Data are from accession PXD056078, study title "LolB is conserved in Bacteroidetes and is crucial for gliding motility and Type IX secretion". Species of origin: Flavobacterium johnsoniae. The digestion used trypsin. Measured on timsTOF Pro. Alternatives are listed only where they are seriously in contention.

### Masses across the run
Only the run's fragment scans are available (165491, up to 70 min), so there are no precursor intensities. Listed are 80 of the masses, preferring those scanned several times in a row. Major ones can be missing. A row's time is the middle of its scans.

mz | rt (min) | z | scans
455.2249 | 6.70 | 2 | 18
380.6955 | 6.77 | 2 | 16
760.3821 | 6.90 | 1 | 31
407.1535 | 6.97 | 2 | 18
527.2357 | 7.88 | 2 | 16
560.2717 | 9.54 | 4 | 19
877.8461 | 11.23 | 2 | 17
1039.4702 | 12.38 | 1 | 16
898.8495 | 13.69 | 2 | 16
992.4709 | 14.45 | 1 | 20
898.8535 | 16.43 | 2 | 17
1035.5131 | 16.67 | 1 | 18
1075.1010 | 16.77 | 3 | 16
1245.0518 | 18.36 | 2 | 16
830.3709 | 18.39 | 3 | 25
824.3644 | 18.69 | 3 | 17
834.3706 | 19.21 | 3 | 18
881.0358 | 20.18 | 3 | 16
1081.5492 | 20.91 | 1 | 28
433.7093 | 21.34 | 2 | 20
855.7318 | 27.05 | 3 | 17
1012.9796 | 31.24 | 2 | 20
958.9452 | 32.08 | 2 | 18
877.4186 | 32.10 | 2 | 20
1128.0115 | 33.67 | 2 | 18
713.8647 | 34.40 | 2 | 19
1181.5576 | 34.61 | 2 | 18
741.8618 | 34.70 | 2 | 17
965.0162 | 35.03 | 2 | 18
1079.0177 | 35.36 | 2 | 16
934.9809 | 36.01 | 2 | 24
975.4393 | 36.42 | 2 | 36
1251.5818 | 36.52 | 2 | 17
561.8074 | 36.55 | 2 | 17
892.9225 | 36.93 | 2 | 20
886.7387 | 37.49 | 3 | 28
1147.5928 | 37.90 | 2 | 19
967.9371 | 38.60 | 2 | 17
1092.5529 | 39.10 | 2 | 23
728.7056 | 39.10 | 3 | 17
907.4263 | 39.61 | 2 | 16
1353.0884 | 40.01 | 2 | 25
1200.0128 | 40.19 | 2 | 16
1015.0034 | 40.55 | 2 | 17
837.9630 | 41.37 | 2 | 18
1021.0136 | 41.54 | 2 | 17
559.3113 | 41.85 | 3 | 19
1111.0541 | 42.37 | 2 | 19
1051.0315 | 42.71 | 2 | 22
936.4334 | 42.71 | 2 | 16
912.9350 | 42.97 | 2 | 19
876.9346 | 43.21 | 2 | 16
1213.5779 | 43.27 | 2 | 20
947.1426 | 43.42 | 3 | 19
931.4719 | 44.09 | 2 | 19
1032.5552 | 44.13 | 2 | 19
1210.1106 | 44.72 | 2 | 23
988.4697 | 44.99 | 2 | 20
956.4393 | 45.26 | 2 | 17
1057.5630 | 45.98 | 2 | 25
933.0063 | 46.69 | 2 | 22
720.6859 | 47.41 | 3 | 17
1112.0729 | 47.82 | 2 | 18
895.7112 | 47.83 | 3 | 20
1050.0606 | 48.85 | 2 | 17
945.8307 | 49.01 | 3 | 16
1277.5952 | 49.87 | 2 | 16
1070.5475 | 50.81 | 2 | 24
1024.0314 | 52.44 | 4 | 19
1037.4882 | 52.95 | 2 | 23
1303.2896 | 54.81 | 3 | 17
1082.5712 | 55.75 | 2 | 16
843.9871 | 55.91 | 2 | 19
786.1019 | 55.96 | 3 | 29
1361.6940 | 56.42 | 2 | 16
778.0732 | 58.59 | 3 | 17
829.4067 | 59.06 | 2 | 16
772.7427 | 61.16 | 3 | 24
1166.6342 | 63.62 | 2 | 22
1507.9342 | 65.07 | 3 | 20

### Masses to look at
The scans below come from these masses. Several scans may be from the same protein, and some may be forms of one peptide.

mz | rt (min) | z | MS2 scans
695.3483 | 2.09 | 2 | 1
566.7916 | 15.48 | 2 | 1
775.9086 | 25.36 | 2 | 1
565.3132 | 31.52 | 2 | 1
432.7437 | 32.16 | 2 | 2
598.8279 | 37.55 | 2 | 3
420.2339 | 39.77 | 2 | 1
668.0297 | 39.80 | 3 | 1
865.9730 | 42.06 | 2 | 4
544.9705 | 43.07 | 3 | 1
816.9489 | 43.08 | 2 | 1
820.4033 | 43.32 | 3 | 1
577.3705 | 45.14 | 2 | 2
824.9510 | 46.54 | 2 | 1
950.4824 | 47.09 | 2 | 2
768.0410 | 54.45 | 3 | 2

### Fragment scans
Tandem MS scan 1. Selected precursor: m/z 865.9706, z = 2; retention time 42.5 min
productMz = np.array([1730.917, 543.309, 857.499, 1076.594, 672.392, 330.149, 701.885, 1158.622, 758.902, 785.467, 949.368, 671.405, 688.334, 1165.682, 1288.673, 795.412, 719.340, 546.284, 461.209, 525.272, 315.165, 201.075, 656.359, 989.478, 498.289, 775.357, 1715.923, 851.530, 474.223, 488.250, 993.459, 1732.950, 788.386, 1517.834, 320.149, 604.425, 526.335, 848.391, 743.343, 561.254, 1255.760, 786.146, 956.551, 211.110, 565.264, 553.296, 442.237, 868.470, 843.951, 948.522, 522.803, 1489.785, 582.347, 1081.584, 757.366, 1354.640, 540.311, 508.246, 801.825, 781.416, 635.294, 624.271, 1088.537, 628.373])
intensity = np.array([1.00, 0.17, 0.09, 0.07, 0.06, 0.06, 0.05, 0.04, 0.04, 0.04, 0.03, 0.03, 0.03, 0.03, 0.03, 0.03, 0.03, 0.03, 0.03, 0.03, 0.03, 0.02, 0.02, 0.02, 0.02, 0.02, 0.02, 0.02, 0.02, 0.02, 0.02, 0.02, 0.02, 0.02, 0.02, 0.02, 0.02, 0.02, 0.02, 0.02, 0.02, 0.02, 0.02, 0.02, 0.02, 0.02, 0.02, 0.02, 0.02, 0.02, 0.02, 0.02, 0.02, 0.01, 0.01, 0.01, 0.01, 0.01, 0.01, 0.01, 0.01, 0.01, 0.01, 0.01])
Fragment matches:
y5	543.309
y6 +K	671.405
y7 +W	857.499
y8 +V	956.551
y11 +MNS	1288.673
y13²⁺ +DL	758.902
b6	688.334
b7 +S	775.357
b7-H2O	757.366
precursor	1730.917
Candidates:
  TLDLMNSVWKPAVEK, fairly confident
Source protein: Peptidyl-dipeptidase Dcp Metallo peptidase. MEROPS family M03A (SAMN05444388_101320, A0A1M5GA07)

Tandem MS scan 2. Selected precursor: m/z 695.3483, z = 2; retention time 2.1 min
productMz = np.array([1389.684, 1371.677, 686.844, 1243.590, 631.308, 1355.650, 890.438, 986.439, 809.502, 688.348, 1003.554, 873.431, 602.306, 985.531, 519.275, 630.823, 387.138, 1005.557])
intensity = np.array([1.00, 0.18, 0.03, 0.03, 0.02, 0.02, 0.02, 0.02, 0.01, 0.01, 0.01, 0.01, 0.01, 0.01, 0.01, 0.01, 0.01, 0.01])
Fragment matches:
y4	519.275
y8	1003.554
y10²⁺ +AE	602.306
y11²⁺ +G	630.823
b9	986.439
b11 +KE	1243.590
y7-NH3	873.431
y8-H2O	985.531
precursor-NH3²⁺	686.844
precursor	1389.684
Candidates:
  EGAELNKEDKEK, fairly confident
Source protein: Peptidyl-dipeptidase Dcp Metallo peptidase. MEROPS family M03A (SAMN05444388_101320, A0A1M5GA07)

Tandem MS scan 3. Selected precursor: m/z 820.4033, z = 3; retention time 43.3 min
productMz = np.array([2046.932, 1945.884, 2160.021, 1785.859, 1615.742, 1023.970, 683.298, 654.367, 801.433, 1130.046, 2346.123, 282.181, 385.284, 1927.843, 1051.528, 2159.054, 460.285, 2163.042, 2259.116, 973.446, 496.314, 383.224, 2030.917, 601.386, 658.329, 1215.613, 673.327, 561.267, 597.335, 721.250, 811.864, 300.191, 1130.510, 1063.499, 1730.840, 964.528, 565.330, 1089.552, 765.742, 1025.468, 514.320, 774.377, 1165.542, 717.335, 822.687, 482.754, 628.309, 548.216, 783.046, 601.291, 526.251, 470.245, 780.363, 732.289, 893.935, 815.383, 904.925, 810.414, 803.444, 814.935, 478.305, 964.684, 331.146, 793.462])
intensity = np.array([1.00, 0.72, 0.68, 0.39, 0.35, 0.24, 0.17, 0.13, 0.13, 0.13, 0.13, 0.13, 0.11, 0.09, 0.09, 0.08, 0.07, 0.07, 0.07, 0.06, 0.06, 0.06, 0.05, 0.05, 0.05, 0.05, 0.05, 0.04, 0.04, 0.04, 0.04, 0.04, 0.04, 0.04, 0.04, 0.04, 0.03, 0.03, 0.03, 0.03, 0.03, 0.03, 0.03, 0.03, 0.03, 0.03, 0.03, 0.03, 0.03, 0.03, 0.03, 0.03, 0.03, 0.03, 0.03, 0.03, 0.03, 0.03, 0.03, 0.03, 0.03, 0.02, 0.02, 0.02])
Fragment matches:
y4	460.285
y5 +H	597.335
y6 +G	654.367
y7 +F	801.433
y8²⁺ +Y	482.754
y9 +S	1051.528
y11²⁺ +TY	658.329
y14 +GNE	1615.742
y16 +GL	1785.859
y17 +C(cam)	1945.884
y17²⁺	973.446
y18 +T	2046.932
y18²⁺	1023.970
y19 +I	2160.021
y20 +V	2259.116
y20²⁺	1130.046
y21 +S	2346.123
b3 +ISV	300.191
b5 +IT	514.320
y17-H2O	1927.843
b3-H2O	282.181
b5-H2O	496.314
internal C(cam)GL	331.146
Candidates:
  ISVITC(cam)GLGNETYSYFGHTAIR, confident
Source protein: Lnb N-terminal periplasmic domain-containing protein (Fjoh_0289, A5FN95)

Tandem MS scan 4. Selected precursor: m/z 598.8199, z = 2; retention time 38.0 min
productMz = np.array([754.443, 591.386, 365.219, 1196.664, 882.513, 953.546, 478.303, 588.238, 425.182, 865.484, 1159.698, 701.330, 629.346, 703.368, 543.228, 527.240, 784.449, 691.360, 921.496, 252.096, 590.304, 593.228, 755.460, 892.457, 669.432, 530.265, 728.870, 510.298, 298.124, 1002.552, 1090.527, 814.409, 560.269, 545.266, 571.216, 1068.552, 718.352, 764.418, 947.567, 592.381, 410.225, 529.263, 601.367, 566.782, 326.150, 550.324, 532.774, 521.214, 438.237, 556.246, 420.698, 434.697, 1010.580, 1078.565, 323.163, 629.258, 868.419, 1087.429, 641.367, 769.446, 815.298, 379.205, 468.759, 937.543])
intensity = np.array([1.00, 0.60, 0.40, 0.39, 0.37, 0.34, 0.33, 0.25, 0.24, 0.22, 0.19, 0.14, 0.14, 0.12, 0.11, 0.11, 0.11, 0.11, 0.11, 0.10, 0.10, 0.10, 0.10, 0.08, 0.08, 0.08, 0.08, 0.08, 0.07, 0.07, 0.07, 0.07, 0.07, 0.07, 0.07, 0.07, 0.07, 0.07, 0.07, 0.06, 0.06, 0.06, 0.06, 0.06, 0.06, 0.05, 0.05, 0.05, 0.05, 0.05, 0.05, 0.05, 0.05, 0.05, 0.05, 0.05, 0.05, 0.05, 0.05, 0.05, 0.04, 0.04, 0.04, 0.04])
Fragment matches:
y3 +AFK	365.219
y4 +I	478.303
y5 +L	591.386
y6 +Y	754.443
y7 +Q	882.513
y8 +A	953.546
y7-NH3	865.484
y8-NH3²⁺	468.759
b4-H2O	425.182
b5-H2O	588.238
b6-H2O	701.330
b7-H2O	814.409
precursor-NH3²⁺	590.304
Candidates:
  ENAQYLIAFK, confident
Source protein: Anti-sigma-factor antagonist (Fjoh_3137, A5FF71)

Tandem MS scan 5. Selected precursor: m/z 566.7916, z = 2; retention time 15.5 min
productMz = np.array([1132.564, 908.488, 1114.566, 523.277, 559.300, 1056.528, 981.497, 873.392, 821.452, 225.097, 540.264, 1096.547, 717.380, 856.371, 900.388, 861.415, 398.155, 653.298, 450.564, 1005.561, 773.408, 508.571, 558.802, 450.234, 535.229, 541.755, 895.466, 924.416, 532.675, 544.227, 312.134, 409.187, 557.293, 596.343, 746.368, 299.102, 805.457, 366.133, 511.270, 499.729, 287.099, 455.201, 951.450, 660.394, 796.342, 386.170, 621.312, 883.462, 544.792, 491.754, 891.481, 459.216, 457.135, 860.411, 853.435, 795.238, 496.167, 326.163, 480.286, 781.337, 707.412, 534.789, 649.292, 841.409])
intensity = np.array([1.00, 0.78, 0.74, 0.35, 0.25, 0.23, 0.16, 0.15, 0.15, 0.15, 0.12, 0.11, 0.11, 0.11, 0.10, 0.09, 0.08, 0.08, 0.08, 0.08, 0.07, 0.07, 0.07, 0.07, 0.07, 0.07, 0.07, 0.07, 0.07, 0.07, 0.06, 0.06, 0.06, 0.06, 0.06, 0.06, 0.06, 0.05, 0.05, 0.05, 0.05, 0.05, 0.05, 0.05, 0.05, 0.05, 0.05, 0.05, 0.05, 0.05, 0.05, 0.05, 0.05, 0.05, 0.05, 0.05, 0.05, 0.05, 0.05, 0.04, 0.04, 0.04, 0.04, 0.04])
Fragment matches:
y4	480.286
y6 +IN	707.412
y7 +N	821.452
y8 +S	908.488
y9²⁺ +H	523.277
b2 +SH	225.097
b3 +S	312.134
b6 +NIN	653.298
b8 +YG	873.392
b8-NH3	856.371
Candidates:
  SHSNINYGIK, confident
Source protein: Serine O-acetyltransferase (SAMN05444388_105251, A0A1M5P6H3)

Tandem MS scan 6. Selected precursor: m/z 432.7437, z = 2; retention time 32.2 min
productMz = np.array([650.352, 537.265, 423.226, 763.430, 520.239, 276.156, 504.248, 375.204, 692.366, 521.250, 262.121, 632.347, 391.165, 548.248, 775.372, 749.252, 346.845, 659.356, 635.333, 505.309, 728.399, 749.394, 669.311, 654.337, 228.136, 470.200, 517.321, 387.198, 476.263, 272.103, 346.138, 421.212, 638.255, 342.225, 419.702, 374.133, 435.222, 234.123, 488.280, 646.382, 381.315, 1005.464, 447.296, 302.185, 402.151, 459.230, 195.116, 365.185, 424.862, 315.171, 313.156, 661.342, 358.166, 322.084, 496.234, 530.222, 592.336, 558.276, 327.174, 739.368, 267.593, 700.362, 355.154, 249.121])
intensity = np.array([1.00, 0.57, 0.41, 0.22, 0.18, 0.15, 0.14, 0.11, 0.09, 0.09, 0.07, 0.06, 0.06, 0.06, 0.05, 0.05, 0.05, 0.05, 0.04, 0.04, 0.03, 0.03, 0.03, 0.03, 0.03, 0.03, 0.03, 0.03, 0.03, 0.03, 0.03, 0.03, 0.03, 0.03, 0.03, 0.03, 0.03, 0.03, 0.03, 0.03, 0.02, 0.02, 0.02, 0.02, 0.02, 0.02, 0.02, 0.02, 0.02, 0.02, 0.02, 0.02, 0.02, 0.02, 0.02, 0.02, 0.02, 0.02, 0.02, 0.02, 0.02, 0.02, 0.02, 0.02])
Fragment matches:
y2 +EK	276.156
y3 +F	423.226
y4 +N	537.265
y5 +L	650.352
y6 +L	763.430
y4-NH3	520.239
y5-H2O	632.347
b6-H2O	700.362
internal LN	228.136
internal NF-CO	234.123
internal NF	262.121
internal LNF	375.204
internal NFE	391.165
internal LNFE	504.248
Candidates:
  TLLNFEK, confident
Source protein: Lnb N-terminal periplasmic domain-containing protein (Fjoh_0289, A5FN95)

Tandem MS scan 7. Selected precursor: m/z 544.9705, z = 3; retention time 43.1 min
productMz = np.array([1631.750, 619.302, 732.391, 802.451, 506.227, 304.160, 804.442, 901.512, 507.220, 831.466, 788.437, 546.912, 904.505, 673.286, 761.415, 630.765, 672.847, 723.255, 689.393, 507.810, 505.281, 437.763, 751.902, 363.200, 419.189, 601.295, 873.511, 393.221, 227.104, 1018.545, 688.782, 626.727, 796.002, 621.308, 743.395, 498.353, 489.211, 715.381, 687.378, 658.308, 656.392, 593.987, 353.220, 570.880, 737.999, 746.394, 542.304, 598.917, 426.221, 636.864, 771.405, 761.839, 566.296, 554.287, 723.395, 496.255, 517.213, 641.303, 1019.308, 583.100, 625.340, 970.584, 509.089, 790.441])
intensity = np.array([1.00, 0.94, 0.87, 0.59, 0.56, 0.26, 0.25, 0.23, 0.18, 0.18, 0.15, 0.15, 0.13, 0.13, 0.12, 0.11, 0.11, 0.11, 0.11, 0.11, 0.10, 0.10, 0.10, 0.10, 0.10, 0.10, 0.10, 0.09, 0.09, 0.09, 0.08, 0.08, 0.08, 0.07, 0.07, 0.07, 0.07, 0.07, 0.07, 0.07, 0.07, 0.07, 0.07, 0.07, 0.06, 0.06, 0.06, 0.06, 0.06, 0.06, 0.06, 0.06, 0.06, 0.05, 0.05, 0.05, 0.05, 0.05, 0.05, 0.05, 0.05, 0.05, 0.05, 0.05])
Fragment matches:
y2 +ER	304.160
y3 +D	419.189
y4 +S	506.227
y5 +L	619.302
y6 +L	732.391
y7 +V	831.466
b7	802.451
b8 +V	901.512
b9²⁺ +L	507.810
y5-H2O	601.295
y13-NH3²⁺	751.902
b7-NH3²⁺	393.221
Candidates:
  LFDKLNAVLLSDER, fairly confident
Source protein: Lnb N-terminal periplasmic domain-containing protein (Fjoh_0289, A5FN95)

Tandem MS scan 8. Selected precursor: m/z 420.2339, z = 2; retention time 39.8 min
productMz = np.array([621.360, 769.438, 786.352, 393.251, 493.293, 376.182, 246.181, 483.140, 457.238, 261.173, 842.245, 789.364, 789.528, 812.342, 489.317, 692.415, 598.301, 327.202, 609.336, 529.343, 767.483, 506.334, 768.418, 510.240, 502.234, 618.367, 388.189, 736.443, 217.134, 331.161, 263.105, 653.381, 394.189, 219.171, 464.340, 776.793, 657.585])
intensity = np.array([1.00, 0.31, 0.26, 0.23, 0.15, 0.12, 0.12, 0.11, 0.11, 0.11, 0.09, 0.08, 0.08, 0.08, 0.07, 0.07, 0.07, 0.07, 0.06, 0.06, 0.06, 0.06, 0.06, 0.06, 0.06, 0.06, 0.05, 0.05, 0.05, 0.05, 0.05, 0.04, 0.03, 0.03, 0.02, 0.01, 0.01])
Fragment matches:
y2 +VK	246.181
y3 +F	393.251
y4 +I	506.334
y5 +D	621.360
Candidates:
  AFDIFVK, confident
Source protein: Peptidyl-dipeptidase Dcp Metallo peptidase. MEROPS family M03A (SAMN05444388_101320, A0A1M5GA07)

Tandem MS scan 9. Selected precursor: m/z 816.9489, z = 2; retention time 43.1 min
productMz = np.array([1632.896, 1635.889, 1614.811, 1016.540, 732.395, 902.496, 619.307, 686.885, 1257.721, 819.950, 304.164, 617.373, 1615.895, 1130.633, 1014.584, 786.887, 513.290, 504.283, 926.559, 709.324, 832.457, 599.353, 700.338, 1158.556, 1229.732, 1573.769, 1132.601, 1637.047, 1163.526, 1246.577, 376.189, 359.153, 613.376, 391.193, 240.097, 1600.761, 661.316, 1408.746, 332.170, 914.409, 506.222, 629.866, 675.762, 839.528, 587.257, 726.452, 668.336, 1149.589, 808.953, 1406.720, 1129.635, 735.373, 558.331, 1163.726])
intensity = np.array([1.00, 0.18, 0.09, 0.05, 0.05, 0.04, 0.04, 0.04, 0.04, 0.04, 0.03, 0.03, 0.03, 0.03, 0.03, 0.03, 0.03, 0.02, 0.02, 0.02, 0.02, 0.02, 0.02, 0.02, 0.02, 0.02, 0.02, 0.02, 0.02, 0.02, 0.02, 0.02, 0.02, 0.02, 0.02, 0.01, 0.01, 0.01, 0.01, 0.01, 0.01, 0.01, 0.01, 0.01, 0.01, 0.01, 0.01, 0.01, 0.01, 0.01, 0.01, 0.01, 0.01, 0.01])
Same neutral mass as scan 7, at another charge and at about the same time. Recurring here: that scan's y2, y4, y5 and y6.
Fragment matches:
y2 +ER	304.164
y4 +SD	506.222
y5 +L	619.307
y6 +L	732.395
y8 +AV	902.496
y9 +N	1016.540
y10 +L	1129.635
y11 +K	1257.721
y12²⁺ +D	686.885
b3 +LFD	376.189
b4 +K	504.283
b5 +L	617.373
b5-H2O	599.353
precursor	1632.896
Candidates:
  LFDKLNAVLLSDER, confident
Source protein: Lnb N-terminal periplasmic domain-containing protein (Fjoh_0289, A5FN95)

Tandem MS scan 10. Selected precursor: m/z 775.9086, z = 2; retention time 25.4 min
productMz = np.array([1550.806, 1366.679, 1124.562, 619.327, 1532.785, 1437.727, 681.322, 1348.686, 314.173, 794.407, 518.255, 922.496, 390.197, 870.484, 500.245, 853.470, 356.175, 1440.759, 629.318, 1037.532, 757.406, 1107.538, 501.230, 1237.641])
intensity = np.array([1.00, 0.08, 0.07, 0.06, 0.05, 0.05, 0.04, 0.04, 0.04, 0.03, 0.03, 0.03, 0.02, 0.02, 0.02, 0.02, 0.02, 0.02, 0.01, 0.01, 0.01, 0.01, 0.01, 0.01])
Fragment matches:
y3 +NEK	390.197
y4 +Q	518.255
y5 +Y	681.322
y6 +L	794.407
y7 +K	922.496
y8 +D	1037.532
y9 +S	1124.562
y10 +I	1237.641
y10²⁺	619.327
y11 +E	1366.679
y12 +A	1437.727
b3 +LAE	314.173
b6 +ISD	629.318
b7 +K	757.406
b8 +L	870.484
y4-H2O	500.245
y4-NH3	501.230
y9-NH3	1107.538
y11-H2O	1348.686
b8-NH3	853.470
precursor	1550.806
Candidates:
  LAEISDKLYQNEK, confident
Source protein: Peptidyl-dipeptidase Dcp Metallo peptidase. MEROPS family M03A (SAMN05444388_101320, A0A1M5GA07)

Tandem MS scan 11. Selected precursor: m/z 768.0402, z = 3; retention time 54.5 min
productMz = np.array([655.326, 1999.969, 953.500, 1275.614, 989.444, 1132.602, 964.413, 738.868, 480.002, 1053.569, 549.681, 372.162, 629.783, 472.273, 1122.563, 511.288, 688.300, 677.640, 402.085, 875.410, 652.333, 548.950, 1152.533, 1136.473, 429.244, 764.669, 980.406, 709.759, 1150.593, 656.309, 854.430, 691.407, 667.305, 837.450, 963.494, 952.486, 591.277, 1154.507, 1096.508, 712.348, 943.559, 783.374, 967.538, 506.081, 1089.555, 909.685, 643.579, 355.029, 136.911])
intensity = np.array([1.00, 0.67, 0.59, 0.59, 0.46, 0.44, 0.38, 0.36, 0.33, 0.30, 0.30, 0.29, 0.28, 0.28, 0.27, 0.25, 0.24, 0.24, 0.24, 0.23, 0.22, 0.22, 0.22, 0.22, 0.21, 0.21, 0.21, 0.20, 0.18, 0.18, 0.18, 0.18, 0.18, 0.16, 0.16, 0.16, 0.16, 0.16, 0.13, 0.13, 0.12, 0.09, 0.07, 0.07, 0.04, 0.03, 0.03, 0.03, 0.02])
Fragment matches:
y5	655.326
y6 +G	712.348
y7 +Y	875.410
y8 +N	989.444
y9 +Y	1152.533
b8	837.450
b9 +D	952.486
b11 +VV	1150.593
y11-NH3²⁺	667.305
y17-NH3	1999.969
b11-H2O	1132.602
Candidates:
  VADPINNLDVVYNYGAFDFR, fairly confident
Source protein: Lnb N-terminal periplasmic domain-containing protein (Fjoh_0289, A5FN95)

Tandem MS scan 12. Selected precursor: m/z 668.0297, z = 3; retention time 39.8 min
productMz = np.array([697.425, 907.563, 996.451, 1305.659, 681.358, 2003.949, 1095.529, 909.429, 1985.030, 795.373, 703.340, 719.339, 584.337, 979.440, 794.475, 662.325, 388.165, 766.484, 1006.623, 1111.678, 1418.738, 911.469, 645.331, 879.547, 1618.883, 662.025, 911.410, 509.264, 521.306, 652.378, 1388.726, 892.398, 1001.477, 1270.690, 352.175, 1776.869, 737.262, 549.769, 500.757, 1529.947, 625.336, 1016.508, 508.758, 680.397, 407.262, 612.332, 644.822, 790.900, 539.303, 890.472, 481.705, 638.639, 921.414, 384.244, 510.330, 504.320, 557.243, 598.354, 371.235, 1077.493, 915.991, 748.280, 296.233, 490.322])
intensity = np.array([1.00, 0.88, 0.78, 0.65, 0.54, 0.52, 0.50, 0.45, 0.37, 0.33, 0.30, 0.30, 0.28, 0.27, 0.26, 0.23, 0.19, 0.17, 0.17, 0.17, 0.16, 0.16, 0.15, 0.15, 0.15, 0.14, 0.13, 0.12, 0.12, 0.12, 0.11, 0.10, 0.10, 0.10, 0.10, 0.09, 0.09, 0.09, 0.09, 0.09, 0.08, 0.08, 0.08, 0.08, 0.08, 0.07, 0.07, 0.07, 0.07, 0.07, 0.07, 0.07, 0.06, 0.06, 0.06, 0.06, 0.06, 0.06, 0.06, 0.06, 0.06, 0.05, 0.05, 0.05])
Fragment matches:
y3 +FIK	407.262
y4 +N	521.306
y6 +NC(cam)	795.373
y7 +N	909.429
y8 +S	996.451
y9 +V	1095.529
y11 +PI	1305.659
y12 +L	1418.738
b3 +IKE	371.235
b5 +NV	584.337
b6 +L	697.425
b7 +P	794.475
b8 +I	907.563
b9 +V	1006.623
y7-NH3	892.398
y8-NH3	979.440
y9-H2O	1077.493
y11-NH3²⁺	644.822
b6-NH3	680.397
b12-H2O²⁺	652.378
a7	766.484
precursor-H2O³⁺	662.025
Candidates:
  IKENVLPIVSNNC(cam)NFIK, confident
Source protein: Peptidyl-dipeptidase Dcp Metallo peptidase. MEROPS family M03A (SAMN05444388_101320, A0A1M5GA07)

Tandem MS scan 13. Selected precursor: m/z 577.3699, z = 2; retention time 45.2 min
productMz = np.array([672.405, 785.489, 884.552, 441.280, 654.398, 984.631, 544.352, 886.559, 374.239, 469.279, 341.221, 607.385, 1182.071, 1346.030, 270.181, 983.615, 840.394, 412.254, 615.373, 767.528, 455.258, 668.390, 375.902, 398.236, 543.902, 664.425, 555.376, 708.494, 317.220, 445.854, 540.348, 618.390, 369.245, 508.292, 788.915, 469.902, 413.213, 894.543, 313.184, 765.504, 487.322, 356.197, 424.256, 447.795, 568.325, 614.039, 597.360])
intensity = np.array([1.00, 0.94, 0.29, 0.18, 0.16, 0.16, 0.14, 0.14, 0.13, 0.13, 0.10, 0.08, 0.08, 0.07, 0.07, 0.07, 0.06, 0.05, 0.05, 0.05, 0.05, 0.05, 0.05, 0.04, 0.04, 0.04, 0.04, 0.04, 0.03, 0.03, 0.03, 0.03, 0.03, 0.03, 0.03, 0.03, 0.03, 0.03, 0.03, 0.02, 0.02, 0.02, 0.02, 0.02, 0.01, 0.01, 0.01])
Fragment matches: no assignments
Candidates: unassigned

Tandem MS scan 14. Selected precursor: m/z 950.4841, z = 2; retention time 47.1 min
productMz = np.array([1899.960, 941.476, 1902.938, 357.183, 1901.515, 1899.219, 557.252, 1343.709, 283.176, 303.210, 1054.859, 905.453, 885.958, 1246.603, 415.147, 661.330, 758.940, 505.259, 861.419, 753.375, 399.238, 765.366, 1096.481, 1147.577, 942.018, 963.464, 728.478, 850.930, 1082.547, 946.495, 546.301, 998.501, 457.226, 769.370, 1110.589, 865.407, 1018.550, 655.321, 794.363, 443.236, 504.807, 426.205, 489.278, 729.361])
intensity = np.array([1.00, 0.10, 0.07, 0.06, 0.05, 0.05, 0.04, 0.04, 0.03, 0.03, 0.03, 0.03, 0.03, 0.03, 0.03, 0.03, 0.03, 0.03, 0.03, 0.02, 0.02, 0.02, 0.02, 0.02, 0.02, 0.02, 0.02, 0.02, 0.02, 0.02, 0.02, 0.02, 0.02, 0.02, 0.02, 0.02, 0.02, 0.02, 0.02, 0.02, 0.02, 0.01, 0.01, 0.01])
Fragment matches:
y2 +KR	303.210
y4 +DA	489.278
y5 +G	546.301
b5	557.252
b7 +PV	753.375
b8-NH3	865.407
precursor-NH3²⁺	941.476
Candidates:
  EALENPVELLMNGDAKR picked at isotope +1, doubtful
  TIDFLEIEWYEASKR, doubtful
Source protein: Dihydrolipoyllysine-residue succinyltransferase component of 2-oxoglutarate dehydrogenase complex (Fjoh_1255, A5FKI1), if the peptide is right

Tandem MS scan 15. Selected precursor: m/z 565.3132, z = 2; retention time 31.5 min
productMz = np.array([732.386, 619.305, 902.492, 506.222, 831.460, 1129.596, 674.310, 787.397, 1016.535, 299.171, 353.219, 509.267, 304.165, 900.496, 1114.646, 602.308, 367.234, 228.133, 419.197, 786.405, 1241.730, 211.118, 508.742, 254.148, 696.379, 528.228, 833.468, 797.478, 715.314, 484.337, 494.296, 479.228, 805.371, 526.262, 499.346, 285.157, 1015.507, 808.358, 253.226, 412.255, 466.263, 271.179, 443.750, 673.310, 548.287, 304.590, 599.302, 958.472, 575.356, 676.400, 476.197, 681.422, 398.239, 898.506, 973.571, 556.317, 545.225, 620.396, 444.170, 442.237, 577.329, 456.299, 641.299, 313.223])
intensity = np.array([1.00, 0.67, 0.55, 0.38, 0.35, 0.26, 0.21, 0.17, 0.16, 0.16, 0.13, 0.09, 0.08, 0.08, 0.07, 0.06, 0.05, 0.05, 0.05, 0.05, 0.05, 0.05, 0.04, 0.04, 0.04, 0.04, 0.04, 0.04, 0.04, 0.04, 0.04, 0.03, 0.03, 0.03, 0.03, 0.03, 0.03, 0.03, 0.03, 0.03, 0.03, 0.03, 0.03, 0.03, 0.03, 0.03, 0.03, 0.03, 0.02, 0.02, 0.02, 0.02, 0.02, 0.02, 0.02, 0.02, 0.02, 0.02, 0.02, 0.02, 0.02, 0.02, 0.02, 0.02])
Relative to scan 9, this peptide measures about 503.27 Da lighter. Shared peaks include that scan's y2, y4, y5, y6, y8 and y9.
Fragment matches:
y2 +ER	304.165
y4 +SD	506.222
y5 +L	619.305
y6 +L	732.386
y7 +V	831.460
y8 +A	902.492
y9 +N	1016.535
b2 +LN	228.133
b3 +A	299.171
b4 +V	398.239
b5-NH3	494.296
a3	271.179
internal NAV	285.157
Candidates:
  LNAVLLSDER, confident
Source protein: Lnb N-terminal periplasmic domain-containing protein (Fjoh_0289, A5FN95)

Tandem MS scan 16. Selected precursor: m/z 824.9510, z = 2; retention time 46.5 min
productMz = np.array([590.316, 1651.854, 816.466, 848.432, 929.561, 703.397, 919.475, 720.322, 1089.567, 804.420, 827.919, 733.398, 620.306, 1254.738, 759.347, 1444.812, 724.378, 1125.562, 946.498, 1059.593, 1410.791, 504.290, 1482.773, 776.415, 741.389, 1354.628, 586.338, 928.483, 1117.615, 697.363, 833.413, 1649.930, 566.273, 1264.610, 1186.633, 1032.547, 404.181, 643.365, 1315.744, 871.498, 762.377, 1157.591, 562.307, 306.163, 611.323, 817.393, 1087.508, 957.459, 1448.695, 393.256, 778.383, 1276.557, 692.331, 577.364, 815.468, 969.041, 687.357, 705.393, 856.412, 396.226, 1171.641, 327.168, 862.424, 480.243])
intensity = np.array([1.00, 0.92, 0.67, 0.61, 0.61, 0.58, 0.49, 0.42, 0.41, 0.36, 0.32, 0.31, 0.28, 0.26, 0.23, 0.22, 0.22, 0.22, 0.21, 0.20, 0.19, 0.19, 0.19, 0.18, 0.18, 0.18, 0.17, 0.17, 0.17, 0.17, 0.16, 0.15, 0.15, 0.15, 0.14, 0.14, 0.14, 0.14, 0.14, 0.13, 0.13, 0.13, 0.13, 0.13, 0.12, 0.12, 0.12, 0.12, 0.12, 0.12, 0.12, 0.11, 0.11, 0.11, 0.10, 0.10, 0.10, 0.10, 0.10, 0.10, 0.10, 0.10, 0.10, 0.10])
Fragment matches:
y5	590.316
y6 +L	703.397
y8 +LL	929.561
b6	720.322
b7 +L	833.413
b8 +L	946.498
b9 +L	1059.593
b8-H2O	928.483
a6	692.331
Candidates:
  SVFEQELLLSQDLK, tentative
  SVFEQELLISQDLK, tentative
Source protein: Lnb N-terminal periplasmic domain-containing protein (Fjoh_0289, A5FN95)

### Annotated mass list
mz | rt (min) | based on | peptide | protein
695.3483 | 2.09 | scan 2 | EGAELNKEDKEK | Peptidyl-dipeptidase Dcp Metallo peptidase. MEROPS family M03A (A0A1M5GA07)
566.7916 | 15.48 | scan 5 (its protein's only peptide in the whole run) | SHSNINYGIK | Serine O-acetyltransferase (A0A1M5P6H3) (rests on one peptide)
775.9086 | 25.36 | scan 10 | LAEISDKLYQNEK | Peptidyl-dipeptidase Dcp Metallo peptidase. MEROPS family M03A (A0A1M5GA07)
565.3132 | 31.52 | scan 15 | LNAVLLSDER | Lnb N-terminal periplasmic domain-containing protein (A5FN95)
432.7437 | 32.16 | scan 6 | TLLNFEK | Lnb N-terminal periplasmic domain-containing protein (A5FN95)
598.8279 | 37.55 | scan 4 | ENAQYLIAFK | Anti-sigma-factor antagonist (A5FF71)
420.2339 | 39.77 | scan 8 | AFDIFVK | Peptidyl-dipeptidase Dcp Metallo peptidase. MEROPS family M03A (A0A1M5GA07)
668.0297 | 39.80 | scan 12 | IKENVLPIVSNNC(cam)NFIK | Peptidyl-dipeptidase Dcp Metallo peptidase. MEROPS family M03A (A0A1M5GA07)
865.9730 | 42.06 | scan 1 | TLDLMNSVWKPAVEK | Peptidyl-dipeptidase Dcp Metallo peptidase. MEROPS family M03A (A0A1M5GA07)
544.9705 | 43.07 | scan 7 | LFDKLNAVLLSDER | Lnb N-terminal periplasmic domain-containing protein (A5FN95)
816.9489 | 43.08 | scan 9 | LFDKLNAVLLSDER | Lnb N-terminal periplasmic domain-containing protein (A5FN95)
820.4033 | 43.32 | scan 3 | ISVITC(cam)GLGNETYSYFGHTAIR | Lnb N-terminal periplasmic domain-containing protein (A5FN95)
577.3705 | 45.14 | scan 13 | unknown | -
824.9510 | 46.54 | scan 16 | SVFEQELLLSQDLK (I or L uncertain) | Lnb N-terminal periplasmic domain-containing protein (A5FN95)
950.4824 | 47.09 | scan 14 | EALENPVELLMNGDAKR picked at isotope +1 (only a guess) | Dihydrolipoyllysine-residue succinyltransferase component of 2-oxoglutarate dehydrogenase complex (A5FKI1), if the peptide is right
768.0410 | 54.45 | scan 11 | VADPINNLDVVYNYGAFDFR | Lnb N-terminal periplasmic domain-containing protein (A5FN95)

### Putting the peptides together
- Scans 1, 2, 8, 10 and 12: 5 peptides of Peptidyl-dipeptidase Dcp Metallo peptidase. MEROPS family M03A (SAMN05444388_101320, A0A1M5GA07). These scans cover residues 104-116, 151-162, 247-253, 302-316 and 441-457 of its 687 residues.
- Scans 3, 6, 7, 9, 11, 15 and 16: 6 peptides of Lnb N-terminal periplasmic domain-containing protein (Fjoh_0289, A5FN95). These scans cover residues 35-76, 111-124, 127-140 and 237-243 of its 379 residues.